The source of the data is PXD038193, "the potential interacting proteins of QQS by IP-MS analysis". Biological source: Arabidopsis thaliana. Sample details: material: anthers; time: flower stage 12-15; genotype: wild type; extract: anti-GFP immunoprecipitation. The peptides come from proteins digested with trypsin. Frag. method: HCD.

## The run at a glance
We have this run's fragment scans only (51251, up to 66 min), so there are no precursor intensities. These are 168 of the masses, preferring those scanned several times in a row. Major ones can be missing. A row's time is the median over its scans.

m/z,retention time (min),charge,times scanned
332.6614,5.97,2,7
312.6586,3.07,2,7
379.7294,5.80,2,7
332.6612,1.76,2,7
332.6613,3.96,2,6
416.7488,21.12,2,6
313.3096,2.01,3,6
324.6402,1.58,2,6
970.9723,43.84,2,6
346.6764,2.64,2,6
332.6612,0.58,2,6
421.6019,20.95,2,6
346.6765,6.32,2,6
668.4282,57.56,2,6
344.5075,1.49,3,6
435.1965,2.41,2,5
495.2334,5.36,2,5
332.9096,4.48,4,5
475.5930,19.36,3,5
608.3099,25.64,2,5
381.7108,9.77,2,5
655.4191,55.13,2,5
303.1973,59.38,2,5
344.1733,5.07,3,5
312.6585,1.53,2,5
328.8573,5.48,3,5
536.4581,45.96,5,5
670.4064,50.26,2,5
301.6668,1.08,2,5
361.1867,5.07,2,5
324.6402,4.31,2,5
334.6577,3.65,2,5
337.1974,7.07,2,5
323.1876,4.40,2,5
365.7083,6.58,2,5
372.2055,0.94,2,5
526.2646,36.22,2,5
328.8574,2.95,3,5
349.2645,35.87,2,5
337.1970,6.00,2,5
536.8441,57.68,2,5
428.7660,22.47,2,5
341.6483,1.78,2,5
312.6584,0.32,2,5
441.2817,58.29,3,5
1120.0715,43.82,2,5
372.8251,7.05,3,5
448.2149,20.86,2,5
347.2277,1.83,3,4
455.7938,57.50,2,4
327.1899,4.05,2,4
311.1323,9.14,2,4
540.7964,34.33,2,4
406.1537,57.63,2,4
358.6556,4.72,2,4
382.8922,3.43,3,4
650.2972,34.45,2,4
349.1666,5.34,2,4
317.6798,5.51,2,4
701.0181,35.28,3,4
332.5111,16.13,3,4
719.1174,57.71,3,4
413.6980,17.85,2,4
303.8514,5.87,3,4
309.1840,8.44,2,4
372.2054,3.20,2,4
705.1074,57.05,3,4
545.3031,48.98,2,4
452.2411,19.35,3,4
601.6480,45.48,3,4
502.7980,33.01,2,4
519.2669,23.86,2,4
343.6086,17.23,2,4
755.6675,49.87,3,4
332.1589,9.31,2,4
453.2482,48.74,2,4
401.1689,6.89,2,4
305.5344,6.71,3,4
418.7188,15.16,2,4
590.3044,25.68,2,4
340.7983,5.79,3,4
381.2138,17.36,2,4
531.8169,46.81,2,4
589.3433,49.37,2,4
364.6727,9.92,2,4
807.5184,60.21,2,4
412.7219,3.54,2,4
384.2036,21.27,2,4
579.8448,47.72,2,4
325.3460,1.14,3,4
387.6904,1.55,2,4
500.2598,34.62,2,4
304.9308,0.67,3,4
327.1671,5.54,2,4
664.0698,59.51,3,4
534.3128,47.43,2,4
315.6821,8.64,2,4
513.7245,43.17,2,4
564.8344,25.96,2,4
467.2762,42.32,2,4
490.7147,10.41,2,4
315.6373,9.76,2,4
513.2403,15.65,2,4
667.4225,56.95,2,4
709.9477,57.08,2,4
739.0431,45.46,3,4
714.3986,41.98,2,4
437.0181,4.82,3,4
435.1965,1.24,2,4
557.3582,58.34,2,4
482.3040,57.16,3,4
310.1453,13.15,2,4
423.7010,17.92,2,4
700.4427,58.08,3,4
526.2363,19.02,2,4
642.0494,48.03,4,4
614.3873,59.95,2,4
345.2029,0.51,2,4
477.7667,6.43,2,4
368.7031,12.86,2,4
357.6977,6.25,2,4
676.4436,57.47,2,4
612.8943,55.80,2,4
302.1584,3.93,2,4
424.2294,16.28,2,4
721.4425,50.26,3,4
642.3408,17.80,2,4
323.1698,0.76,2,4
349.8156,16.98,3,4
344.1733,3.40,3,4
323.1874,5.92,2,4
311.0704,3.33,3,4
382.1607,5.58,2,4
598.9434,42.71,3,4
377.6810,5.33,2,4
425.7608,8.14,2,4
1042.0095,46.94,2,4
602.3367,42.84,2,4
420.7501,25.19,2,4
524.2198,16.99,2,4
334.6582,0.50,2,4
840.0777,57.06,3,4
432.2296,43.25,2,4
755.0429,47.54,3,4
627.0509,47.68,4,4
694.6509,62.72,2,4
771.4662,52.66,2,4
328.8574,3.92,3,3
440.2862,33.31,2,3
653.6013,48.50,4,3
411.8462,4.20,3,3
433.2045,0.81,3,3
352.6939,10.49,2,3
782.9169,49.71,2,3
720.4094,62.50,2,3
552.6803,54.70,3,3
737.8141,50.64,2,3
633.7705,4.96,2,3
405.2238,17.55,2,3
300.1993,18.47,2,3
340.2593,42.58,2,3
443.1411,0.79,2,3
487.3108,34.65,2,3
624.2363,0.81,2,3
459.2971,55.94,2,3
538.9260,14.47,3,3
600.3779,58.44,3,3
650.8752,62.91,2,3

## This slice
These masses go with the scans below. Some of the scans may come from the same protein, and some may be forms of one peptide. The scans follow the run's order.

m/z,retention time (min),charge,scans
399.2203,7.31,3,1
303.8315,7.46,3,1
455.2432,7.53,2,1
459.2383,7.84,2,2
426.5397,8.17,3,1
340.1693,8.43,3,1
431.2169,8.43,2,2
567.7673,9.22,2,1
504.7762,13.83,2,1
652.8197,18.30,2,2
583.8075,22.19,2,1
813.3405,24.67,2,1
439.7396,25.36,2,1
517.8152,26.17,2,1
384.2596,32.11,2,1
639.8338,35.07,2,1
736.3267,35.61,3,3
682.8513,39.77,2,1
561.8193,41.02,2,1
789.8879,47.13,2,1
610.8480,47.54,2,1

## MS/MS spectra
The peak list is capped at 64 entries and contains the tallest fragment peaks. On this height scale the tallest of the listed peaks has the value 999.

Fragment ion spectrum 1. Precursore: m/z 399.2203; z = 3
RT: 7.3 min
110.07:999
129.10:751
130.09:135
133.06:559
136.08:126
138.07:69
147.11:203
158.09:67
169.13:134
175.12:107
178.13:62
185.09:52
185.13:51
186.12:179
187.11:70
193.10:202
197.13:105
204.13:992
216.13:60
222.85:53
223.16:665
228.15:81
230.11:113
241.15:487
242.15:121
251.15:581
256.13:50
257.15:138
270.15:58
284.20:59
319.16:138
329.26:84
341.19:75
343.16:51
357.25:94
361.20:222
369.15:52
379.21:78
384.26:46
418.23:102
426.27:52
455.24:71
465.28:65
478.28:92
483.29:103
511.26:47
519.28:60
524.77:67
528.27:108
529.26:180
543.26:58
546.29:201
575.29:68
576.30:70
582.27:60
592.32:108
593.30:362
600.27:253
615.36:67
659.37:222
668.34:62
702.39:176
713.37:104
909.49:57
Sequence: ASKPVLGSDHGK
Conf.: 0.99
Other possibilities: -
Ions assigned: 110.07 imm. H; 129.10 y1-H2O; 130.09 y1-NH3; 147.11 y1; 186.12 y2-H2O; 187.11 y2-NH3; 204.13 y2; 242.15 b5^2; 270.15 b3-NH3; 341.19 y3; 455.24 y9^2; 465.28 b5-H2O; 483.29 b5; 543.26 y5; 582.27 y6-H2O; 600.27 y6; 713.37 y7; 909.49 y9
Probable co-eluting peptide: HIQVDGK, 2+, precursor 398.72. Ions: 251.15 b2; 319.16 y3; 379.21 b3; 418.23 y4; 478.28 b4; 546.29 y5; 593.30 b5; 659.37 y6

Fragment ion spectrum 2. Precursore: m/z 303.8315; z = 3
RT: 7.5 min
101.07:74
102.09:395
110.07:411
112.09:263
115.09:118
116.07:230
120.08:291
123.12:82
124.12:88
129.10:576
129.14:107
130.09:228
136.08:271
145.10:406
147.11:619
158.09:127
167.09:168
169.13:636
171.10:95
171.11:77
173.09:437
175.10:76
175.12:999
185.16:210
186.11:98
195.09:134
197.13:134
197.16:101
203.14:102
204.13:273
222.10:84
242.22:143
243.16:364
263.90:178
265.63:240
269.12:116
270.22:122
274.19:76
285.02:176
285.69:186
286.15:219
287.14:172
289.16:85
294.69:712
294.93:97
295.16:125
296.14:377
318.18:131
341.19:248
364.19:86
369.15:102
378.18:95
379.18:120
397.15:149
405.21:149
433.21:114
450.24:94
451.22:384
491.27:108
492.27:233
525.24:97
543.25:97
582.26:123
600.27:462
Against scan 1, this peptide measures about 286.17 Da lighter. Shared peaks include that scan's y1, y2, y3, y5 and y6. Moved by the same mass: that scan's b5 to 197.13 (b2 here).
Sequence: PVLGSDHGK
Conf.: 0.99
Other possibilities: -
Ions assigned: 110.07 imm. H; 129.10 y1-H2O; 130.09 y1-NH3; 147.11 y1; 169.13 a2; 171.10 y3^2; 197.13 b2; 204.13 y2; 341.19 y3; 397.15 internal GSDH; 525.24 y5-H2O; 543.25 y5; 582.26 y6-H2O; 600.27 y6

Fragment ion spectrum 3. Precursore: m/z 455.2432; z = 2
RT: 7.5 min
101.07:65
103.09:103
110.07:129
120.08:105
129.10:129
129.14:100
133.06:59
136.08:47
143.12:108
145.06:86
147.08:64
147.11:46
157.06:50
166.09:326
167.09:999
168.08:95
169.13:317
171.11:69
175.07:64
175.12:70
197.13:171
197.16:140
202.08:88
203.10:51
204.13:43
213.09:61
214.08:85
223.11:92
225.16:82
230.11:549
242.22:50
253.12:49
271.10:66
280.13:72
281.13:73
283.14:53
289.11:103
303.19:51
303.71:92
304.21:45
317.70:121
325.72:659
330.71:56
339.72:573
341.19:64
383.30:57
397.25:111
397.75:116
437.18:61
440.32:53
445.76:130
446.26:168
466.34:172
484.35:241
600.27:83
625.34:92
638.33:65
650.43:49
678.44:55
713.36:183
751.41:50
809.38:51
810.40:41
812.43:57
Same neutral mass as scan 2, in a different charge state and at about the same time. The peaks in common include scan 2's b2, y1, y2, y3 and y6.
Sequence: PVLGSDHGK
Conf.: 0.85
Other possibilities: -
Ions assigned: 110.07 imm. H; 129.10 y1-H2O; 147.11 y1; 169.13 a2; 197.13 b2; 204.13 y2; 341.19 y3; 600.27 y6; 713.36 y7; 812.43 y8

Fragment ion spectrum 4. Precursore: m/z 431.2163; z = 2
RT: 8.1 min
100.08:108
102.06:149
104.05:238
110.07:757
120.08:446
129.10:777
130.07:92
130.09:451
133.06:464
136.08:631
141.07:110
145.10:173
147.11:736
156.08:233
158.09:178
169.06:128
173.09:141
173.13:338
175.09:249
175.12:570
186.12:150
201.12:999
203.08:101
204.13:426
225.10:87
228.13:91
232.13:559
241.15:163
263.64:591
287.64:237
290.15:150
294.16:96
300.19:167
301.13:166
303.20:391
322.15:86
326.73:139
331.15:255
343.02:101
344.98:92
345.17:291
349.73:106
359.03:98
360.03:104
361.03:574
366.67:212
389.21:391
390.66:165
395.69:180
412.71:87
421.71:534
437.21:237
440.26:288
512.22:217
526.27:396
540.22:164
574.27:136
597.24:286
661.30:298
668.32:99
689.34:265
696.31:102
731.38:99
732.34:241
Sequence: EGSFHGVK as its M+1 isotope
Conf.: 0.98
Other possibilities: -
Ions assigned: 102.06 a1; 110.07 imm. H; 120.08 imm. F; 129.10 y1-H2O; 130.09 y1-NH3; 147.11 y1; 169.06 b2-H2O; 294.16 internal HGV; 303.20 y3; 421.71 precursor-H2O^2; 440.26 y4; 540.22 b5-H2O; 597.24 b6-H2O; 696.31 b7-H2O; 731.38 y7

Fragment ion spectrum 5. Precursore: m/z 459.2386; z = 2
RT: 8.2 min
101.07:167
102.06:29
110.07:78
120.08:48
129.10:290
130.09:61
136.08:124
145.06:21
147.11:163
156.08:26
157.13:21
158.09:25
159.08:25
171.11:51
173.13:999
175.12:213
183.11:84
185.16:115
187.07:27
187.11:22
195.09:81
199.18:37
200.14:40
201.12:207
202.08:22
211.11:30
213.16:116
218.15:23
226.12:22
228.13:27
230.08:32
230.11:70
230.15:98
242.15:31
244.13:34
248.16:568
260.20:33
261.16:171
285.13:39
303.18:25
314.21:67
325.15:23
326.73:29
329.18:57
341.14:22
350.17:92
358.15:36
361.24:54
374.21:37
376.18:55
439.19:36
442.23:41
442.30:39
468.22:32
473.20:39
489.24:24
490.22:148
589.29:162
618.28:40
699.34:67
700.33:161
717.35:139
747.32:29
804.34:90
Sequence: SLQVNDNK
Conf.: 0.99
Other possibilities: -
Ions assigned: 101.07 imm. Q; 129.10 y1-H2O; 130.09 y1-NH3; 147.11 y1; 173.13 a2; 183.11 b2-H2O; 200.14 internal QV-CO; 201.12 b2; 202.08 internal ND-CO; 228.13 internal QV; 230.08 internal ND; 242.15 internal LQ; 244.13 y2-NH3; 261.16 y2; 329.18 b3; 350.17 y6-H2O^2; 376.18 y3; 473.20 y4-NH3; 490.22 y4; 589.29 y5; 699.34 y6-H2O; 700.33 y6-NH3; 717.35 y6

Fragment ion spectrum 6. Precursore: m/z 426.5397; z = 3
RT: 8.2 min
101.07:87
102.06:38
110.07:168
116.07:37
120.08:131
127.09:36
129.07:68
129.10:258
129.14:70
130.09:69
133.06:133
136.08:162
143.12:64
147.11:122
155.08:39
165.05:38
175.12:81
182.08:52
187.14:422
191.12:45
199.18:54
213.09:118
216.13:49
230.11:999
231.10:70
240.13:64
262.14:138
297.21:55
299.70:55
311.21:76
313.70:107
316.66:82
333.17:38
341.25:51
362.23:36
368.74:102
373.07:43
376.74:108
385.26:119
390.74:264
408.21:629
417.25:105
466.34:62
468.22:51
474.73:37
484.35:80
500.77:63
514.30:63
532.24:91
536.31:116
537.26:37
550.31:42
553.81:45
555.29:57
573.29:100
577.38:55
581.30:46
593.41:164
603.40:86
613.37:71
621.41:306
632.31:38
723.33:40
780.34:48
Sequence: TIDC[Carbamidomethyl]SKPVDDK
Conf.: 0.90
Other possibilities: -
Ions assigned: 129.10 y1-H2O; 130.09 y1-NH3; 147.11 y1; 187.14 a2; 262.14 y2; 474.73 y8^2; 532.24 y9^2; 573.29 y5

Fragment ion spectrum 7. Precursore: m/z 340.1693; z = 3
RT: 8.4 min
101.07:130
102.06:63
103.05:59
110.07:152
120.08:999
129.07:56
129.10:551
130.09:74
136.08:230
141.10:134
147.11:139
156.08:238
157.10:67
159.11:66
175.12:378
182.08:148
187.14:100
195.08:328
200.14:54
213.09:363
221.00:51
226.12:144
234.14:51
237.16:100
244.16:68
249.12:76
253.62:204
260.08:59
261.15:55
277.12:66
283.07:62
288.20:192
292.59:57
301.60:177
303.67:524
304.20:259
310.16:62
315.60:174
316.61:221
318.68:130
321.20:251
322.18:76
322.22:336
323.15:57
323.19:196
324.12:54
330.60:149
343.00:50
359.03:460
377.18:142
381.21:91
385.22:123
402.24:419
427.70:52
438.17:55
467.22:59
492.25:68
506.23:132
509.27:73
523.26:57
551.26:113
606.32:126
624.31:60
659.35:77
Sequence: DIRQESDR
Conf.: 0.45
Other possibilities: -
Ions assigned: 101.07 imm. Q; 102.06 imm. E; 175.12 y1; 253.62 y4^2; 377.18 y3; 385.22 b3; 506.23 y4; 624.31 b5-H2O

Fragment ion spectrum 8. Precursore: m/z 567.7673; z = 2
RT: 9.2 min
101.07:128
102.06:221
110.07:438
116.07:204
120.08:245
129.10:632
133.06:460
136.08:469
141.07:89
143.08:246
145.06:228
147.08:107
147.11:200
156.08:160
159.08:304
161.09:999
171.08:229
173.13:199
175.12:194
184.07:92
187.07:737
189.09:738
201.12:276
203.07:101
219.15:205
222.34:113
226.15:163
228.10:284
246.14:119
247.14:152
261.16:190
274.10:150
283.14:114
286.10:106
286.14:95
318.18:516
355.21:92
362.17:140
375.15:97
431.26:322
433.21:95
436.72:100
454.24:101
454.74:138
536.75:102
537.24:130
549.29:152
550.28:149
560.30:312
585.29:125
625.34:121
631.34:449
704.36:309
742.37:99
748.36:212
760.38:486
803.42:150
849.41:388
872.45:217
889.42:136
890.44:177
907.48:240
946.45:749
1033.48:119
Sequence: TSGEEAELGGGK
Conf.: 0.99
Other possibilities: -
Ions assigned: 102.06 imm. E; 129.10 y1-H2O; 147.11 y1; 161.09 a2; 171.08 b2-H2O; 189.09 b2; 228.10 b3-H2O; 261.16 y3; 274.10 internal SGE; 318.18 y4; 375.15 b4; 431.26 y5; 560.30 y6; 631.34 y7; 742.37 y8-H2O; 760.38 y8; 889.42 y9; 946.45 y10; 1033.48 y11

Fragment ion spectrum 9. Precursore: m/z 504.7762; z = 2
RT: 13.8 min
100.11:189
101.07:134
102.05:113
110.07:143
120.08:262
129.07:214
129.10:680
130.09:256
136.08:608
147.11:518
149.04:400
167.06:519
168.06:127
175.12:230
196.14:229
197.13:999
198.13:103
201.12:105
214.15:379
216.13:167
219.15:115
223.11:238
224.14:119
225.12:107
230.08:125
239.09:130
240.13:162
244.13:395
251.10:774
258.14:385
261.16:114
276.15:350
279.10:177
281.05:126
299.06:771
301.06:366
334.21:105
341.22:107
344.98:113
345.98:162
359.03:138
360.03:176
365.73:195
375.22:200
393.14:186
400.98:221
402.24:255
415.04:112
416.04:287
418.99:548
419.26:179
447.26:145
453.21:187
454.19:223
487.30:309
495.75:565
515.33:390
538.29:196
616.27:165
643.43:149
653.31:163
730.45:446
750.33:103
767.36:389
Sequence: KINDYVEK
Conf.: 0.90
Other possibilities: -
Ions assigned: 102.05 imm. E; 129.10 y1-H2O; 130.09 y1-NH3; 136.08 imm. Y; 147.11 y1; 258.14 y2-H2O; 276.15 y2; 375.22 y3; 538.29 y4; 653.31 y5; 750.33 y6-NH3; 767.36 y6

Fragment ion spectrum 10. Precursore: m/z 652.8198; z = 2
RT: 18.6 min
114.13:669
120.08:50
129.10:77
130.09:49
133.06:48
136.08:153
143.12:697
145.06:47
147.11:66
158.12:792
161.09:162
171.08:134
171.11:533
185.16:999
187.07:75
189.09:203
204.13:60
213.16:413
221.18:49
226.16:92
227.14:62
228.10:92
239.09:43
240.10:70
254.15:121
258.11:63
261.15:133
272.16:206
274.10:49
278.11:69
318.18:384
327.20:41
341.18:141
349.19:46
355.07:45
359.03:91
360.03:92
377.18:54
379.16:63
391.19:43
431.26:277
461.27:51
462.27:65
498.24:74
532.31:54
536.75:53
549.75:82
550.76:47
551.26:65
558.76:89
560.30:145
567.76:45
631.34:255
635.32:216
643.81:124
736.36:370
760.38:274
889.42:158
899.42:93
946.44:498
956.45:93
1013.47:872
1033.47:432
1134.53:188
Against scan 8, the neutral mass is about 170.11 Da heavier. Recurring here: scan 8's y4, y5, y6, y7, y8, y9, y10 and y11.
Sequence: GLTSGEEAELGGGK
Conf.: 0.99
Other possibilities: -
Ions assigned: 129.10 y1-H2O; 130.09 y1-NH3; 143.12 a2; 145.06 internal SG; 147.11 y1; 161.09 internal TS-CO; 171.08 internal TS-H2O; 171.11 b2; 187.07 internal GE; 189.09 internal TS; 204.13 y2; 254.15 b3-H2O; 261.15 y3; 272.16 b3; 274.10 internal SGE; 318.18 y4; 341.18 b4-H2O; 431.26 y5; 558.76 y12-H2O^2; 560.30 y6; 567.76 y12^2; 631.34 y7; 643.81 precursor-H2O^2; 760.38 y8; 889.42 y9; 946.44 y10; 1033.47 y11; 1134.53 y12

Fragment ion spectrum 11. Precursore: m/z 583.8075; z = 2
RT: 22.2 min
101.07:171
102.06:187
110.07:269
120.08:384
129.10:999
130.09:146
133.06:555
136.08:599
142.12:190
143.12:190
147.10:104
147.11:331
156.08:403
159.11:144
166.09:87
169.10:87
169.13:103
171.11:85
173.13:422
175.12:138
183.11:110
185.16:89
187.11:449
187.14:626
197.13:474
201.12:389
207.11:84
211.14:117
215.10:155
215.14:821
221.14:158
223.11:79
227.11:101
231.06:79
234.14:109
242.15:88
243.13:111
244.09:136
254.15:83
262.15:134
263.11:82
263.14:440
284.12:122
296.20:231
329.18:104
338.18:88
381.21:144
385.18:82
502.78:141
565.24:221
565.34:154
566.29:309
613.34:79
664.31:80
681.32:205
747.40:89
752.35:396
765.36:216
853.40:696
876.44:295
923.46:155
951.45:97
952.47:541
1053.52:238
Sequence: ITVTADGQFSK
Conf.: 0.99
Other possibilities: -
Ions assigned: 101.07 imm. Q; 120.08 imm. F; 129.10 y1-H2O; 130.09 y1-NH3; 147.11 y1; 187.14 a2; 197.13 b2-H2O; 215.14 b2; 234.14 y2; 244.09 internal ADG; 296.20 b3-H2O; 381.21 y3; 566.29 y5; 681.32 y6; 752.35 y7; 853.40 y8; 952.47 y9; 1053.52 y10

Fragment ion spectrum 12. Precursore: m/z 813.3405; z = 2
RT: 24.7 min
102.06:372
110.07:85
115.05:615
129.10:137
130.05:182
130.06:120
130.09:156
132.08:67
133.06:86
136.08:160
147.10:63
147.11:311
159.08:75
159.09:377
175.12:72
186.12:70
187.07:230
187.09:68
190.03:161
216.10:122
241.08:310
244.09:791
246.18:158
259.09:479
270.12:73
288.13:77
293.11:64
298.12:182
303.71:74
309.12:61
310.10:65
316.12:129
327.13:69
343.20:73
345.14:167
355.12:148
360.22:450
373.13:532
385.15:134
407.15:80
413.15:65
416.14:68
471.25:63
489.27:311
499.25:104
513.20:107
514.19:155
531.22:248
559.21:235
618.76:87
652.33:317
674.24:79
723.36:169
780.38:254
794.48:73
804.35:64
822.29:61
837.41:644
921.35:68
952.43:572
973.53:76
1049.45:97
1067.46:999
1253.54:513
Sequence: GGEEWDDGGAYENVK
Conf.: 0.99
Other possibilities: -
Ions assigned: 102.06 imm. E; 115.05 b2; 129.10 y1-H2O; 130.09 y1-NH3; 136.08 imm. Y; 147.11 y1; 159.08 internal GE-CO; 159.09 imm. W; 187.07 internal GE; 216.10 a3; 241.08 internal EE-H2O; 244.09 b3; 246.18 y2; 259.09 internal EE; 293.11 internal YE; 343.20 y3-NH3; 345.14 a4; 355.12 b4-H2O; 360.22 y3; 373.13 b4; 407.15 internal YEN; 471.25 y4-H2O; 489.27 y4; 531.22 a5; 559.21 b5; 618.76 y11-NH3^2; 652.33 y5; 674.24 b6; 723.36 y6; 780.38 y7; 837.41 y8; 952.43 y9; 1049.45 y10-H2O; 1067.46 y10; 1253.54 y11

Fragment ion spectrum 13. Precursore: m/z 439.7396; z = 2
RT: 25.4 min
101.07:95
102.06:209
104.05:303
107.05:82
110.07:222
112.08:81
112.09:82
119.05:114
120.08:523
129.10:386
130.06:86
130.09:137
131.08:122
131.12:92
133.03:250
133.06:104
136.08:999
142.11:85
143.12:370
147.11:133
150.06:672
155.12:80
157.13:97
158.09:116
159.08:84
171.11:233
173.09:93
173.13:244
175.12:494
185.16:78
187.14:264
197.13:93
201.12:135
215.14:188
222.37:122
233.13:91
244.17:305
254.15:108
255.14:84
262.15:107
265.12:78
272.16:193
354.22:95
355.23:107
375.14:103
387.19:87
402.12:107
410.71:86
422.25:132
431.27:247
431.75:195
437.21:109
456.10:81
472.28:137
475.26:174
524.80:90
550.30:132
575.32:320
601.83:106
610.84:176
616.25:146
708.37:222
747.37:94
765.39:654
Sequence: IGGTIFDR
Conf.: 0.95
Other possibilities: -
Ions assigned: 112.09 imm. R-NH3; 120.08 imm. F; 143.12 a2; 158.09 y1-NH3; 171.11 b2; 175.12 y1; 437.21 y3; 550.30 y4; 708.37 y6; 747.37 y7-H2O; 765.39 y7

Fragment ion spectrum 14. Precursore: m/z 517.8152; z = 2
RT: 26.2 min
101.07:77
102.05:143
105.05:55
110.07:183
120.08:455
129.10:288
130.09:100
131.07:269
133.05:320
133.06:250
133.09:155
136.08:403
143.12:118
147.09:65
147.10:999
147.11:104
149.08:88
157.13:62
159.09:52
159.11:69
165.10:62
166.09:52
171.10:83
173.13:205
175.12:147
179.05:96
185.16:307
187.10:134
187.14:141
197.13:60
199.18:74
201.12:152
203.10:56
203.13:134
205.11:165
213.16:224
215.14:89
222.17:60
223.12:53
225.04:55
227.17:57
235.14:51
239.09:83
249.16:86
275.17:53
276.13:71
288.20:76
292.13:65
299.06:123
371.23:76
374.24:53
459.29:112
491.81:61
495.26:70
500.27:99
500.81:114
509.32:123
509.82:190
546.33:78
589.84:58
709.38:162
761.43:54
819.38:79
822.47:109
Sequence: VLIYATVQK
Conf.: 0.99
Other possibilities: -
Ions assigned: 101.07 imm. Q; 129.10 y1-H2O; 130.09 y1-NH3; 136.08 imm. Y; 147.11 y1; 185.16 a2; 213.16 b2; 275.17 y2; 374.24 y3; 546.33 y5; 709.38 y6; 822.47 y7

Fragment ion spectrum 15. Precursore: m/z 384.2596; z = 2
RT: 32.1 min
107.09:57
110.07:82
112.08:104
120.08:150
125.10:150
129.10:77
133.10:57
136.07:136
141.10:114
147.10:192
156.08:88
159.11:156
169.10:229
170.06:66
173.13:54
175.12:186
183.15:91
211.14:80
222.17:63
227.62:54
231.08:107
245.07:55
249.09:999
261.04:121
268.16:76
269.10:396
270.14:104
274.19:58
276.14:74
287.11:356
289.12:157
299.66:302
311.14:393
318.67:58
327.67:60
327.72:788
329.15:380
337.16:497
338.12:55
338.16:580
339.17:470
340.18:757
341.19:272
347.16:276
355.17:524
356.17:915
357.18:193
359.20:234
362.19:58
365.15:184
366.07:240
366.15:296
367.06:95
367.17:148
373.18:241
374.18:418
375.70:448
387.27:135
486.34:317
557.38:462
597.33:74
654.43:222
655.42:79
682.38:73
Sequence: LPAVIVR
Conf.: 0.99
Other possibilities: -
Ions assigned: 175.12 y1; 183.15 a2; 211.14 b2; 274.19 y2; 327.72 y6^2; 387.27 y3; 486.34 y4; 557.38 y5; 654.43 y6

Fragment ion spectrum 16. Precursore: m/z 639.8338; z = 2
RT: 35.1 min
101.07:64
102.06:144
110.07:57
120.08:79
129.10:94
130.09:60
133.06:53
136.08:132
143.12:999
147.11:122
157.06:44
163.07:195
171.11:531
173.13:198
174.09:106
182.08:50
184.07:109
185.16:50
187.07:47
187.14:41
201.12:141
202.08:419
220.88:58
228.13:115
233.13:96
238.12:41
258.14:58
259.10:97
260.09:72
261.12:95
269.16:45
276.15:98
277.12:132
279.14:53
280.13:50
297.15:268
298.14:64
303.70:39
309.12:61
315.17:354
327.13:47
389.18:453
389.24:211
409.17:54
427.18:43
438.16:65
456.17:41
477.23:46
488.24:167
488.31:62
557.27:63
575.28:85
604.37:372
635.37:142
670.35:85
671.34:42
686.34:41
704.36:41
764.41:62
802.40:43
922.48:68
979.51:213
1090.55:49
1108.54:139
Sequence: GLEGGTEFVLEK
Conf.: 0.99
Other possibilities: -
Ions assigned: 102.06 imm. E; 120.08 imm. F; 129.10 y1-H2O; 130.09 y1-NH3; 143.12 a2; 147.11 y1; 171.11 b2; 258.14 y2-H2O; 276.15 y2; 389.24 y3; 477.23 internal TEFV; 488.31 y4; 635.37 y5; 764.41 y6; 922.48 y8; 979.51 y9; 1090.55 y10-H2O; 1108.54 y10

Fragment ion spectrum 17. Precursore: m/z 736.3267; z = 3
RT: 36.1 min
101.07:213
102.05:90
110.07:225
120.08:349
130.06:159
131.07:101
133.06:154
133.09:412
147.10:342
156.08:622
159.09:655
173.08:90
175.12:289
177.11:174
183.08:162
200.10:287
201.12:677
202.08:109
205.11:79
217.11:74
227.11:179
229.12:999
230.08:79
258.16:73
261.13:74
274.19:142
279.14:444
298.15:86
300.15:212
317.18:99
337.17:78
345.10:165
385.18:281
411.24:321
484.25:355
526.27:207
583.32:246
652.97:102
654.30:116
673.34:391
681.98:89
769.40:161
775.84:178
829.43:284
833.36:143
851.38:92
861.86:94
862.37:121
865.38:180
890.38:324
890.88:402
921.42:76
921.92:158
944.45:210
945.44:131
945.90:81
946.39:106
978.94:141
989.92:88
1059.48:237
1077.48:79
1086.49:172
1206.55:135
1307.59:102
Sequence: VEAQGGN[Deamidated]GGETFDDGVFDHVR
Conf.: 0.99
Other possibilities: -
Ions assigned: 101.07 imm. Q; 102.05 imm. E; 110.07 imm. H; 120.08 imm. F; 175.12 y1; 200.10 internal AQ; 201.12 a2; 229.12 b2; 230.08 internal GGN[Deamidated]; 274.19 y2; 300.15 b3; 337.17 y5^2; 411.24 y3; 526.27 y4; 654.30 y11^2; 673.34 y5; 775.84 y14^2; 829.43 y7; 833.36 y15^2; 861.86 y16^2; 862.37 y16^2 isotope; 890.38 y17^2; 890.88 y17^2 isotope; 944.45 y8; 945.90 y18-NH3^2; 989.92 y19^2; 1059.48 y9; 1206.55 y10; 1307.59 y11

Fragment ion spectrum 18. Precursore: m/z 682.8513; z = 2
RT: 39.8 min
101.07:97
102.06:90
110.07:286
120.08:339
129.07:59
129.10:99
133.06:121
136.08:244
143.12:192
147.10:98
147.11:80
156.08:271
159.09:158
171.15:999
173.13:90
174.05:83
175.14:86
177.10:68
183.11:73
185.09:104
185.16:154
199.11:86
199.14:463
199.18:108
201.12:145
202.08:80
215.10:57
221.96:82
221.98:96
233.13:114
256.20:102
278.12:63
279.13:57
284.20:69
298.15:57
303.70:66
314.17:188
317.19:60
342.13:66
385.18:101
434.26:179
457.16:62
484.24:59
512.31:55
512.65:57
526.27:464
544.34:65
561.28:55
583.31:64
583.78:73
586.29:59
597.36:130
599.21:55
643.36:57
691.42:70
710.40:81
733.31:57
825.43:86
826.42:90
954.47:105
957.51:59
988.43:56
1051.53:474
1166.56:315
Sequence: VVDPEDYITSVK
Conf.: 0.99
Other possibilities: -
Ions assigned: 102.06 imm. E; 129.10 y1-H2O; 136.08 imm. Y; 147.11 y1; 171.15 a2; 199.14 b2; 215.10 internal VD; 314.17 b3; 342.13 internal DPE; 434.26 y4; 457.16 internal DPED; 526.27 y9^2; 583.78 y10^2; 710.40 y6; 825.43 y7; 954.47 y8; 1051.53 y9; 1166.56 y10

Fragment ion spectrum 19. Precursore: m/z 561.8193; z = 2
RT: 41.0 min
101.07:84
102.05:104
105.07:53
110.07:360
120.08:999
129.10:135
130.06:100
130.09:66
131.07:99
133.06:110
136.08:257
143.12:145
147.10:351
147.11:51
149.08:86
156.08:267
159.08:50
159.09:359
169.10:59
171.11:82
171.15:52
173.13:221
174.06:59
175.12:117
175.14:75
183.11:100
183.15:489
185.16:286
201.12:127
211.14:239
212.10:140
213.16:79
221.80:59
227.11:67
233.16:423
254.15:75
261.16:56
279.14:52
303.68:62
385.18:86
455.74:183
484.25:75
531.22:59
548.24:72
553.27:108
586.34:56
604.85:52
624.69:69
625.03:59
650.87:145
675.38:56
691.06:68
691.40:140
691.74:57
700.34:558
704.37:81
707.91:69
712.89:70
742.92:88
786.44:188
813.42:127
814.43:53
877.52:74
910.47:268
Sequence: IVPIFTNYR
Conf.: 0.99
Other possibilities: -
Ions assigned: 120.08 imm. F; 136.08 imm. Y; 175.12 y1; 185.16 a2; 213.16 b2; 455.74 y7^2; 553.27 y4; 700.34 y5; 813.42 y6; 910.47 y7

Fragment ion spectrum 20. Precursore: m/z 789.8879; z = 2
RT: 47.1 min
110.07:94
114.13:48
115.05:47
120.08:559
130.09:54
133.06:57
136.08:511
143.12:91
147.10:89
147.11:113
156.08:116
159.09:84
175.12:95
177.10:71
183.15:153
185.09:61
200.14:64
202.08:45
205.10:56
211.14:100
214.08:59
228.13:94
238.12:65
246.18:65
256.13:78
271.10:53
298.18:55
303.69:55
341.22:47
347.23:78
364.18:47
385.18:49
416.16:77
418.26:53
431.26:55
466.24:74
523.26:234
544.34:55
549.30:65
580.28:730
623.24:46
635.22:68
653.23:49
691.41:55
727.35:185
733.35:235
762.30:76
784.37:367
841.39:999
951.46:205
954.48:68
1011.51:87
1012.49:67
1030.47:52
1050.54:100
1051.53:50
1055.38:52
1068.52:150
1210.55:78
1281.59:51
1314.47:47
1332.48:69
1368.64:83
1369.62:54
Sequence: LPSAC[Carbamidomethyl]VGDMVMATVK
Conf.: 0.99
Other possibilities: -
Ions assigned: 130.09 y1-NH3; 147.11 y1; 183.15 a2; 211.14 b2; 246.18 y2; 298.18 b3; 347.23 y3; 418.26 y4; 549.30 y5; 733.35 y14^2; 951.46 y9; 1030.47 b10; 1050.54 y10; 1210.55 y11; 1281.59 y12; 1368.64 y13

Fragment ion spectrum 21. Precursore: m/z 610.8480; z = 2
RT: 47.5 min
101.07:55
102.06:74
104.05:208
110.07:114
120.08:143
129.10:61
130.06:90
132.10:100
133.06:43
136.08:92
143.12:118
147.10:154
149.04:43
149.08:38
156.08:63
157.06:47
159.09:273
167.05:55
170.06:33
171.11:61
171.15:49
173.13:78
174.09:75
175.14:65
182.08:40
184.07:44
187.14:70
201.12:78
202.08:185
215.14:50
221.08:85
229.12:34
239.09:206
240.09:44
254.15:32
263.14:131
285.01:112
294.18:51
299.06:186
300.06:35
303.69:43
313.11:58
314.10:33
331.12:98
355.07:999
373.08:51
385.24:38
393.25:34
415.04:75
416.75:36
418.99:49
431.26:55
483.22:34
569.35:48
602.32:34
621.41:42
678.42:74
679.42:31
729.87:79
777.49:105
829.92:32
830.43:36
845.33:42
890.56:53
Sequence: NSEIVTALVFK
Conf.: 0.99
Other possibilities: -
Ions assigned: 102.06 imm. E; 120.08 imm. F; 129.10 y1-H2O; 174.09 a2; 184.07 b2-H2O; 202.08 b2; 294.18 y2; 313.11 b3-H2O; 314.10 b3-NH3; 331.12 b3; 393.25 y3; 678.42 y6; 777.49 y7; 890.56 y8

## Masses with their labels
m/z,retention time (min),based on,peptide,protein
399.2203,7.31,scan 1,ASKPVLGSDHGK,JAL35
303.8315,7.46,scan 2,PVLGSDHGK,JAL35
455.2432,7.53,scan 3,PVLGSDHGK,JAL35
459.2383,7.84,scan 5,SLQVNDNK,MBP1
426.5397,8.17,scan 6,TIDC[Carbamidomethyl]SKPVDDK,RPL22C (or a close relative)
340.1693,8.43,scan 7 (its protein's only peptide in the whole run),DIRQESDR (only a guess),"PPC1, if the peptide is right (rests on one peptide)"
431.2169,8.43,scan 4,EGSFHGVK as its M+1 isotope,MBP1
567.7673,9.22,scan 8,TSGEEAELGGGK,JAL35
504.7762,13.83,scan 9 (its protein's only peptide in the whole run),KINDYVEK,"SERPINA1 of Bos taurus, a contaminant (rests on one peptide)"
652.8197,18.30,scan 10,GLTSGEEAELGGGK,JAL35
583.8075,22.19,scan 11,ITVTADGQFSK,RPL22C (or a close relative)
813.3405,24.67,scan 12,GGEEWDDGGAYENVK,JAL35
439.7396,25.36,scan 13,IGGTIFDR,HTH
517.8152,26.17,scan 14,VLIYATVQK,HTH
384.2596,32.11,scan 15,LPAVIVR,RPL23A
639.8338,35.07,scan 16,GLEGGTEFVLEK,JAL35
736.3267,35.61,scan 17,VEAQGGN[Deamidated]GGETFDDGVFDHVR,MBP1
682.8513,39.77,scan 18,VVDPEDYITSVK,JAL35
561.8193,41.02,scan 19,IVPIFTNYR,MBP1
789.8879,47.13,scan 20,LPSAC[Carbamidomethyl]VGDMVMATVK,RPL23A
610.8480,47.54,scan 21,NSEIVTALVFK,MBP1

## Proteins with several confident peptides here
- Scans 1, 2, 3, 8, 10, 12, 16 and 18: 7 peptides of Jacalin-related lectin 35 (JAL35, O04309). These scans cover residues 12-26, 67-78, 109-122, 350-361 and 412-423 of its 451 residues.
- Scans 4, 5, 17, 19 and 21: 5 peptides of Myrosinase-binding protein 1 (MBP1, O65187). These scans cover residues 56-63, 120-127, 160-180, 242-252 and 451-459 of its 462 residues.
- Scans 6 and 11: 2 peptides of Large ribosomal subunit protein eL22y (RPL22C, Q9FE58). These scans cover residues 19-29 and 66-76 of its 124 residues. Each could also come from a close relative.
- Scans 13 and 14: 2 peptides of Protein HOTHEAD (HTH, Q9S746). These scans cover residues 216-223 and 244-252 of its 594 residues.
- Scans 15 and 20: 2 peptides of Large ribosomal subunit protein uL14x/uL14z/uL14y (RPL23A, P49690). These scans cover residues 52-66 and 77-83 of its 140 residues.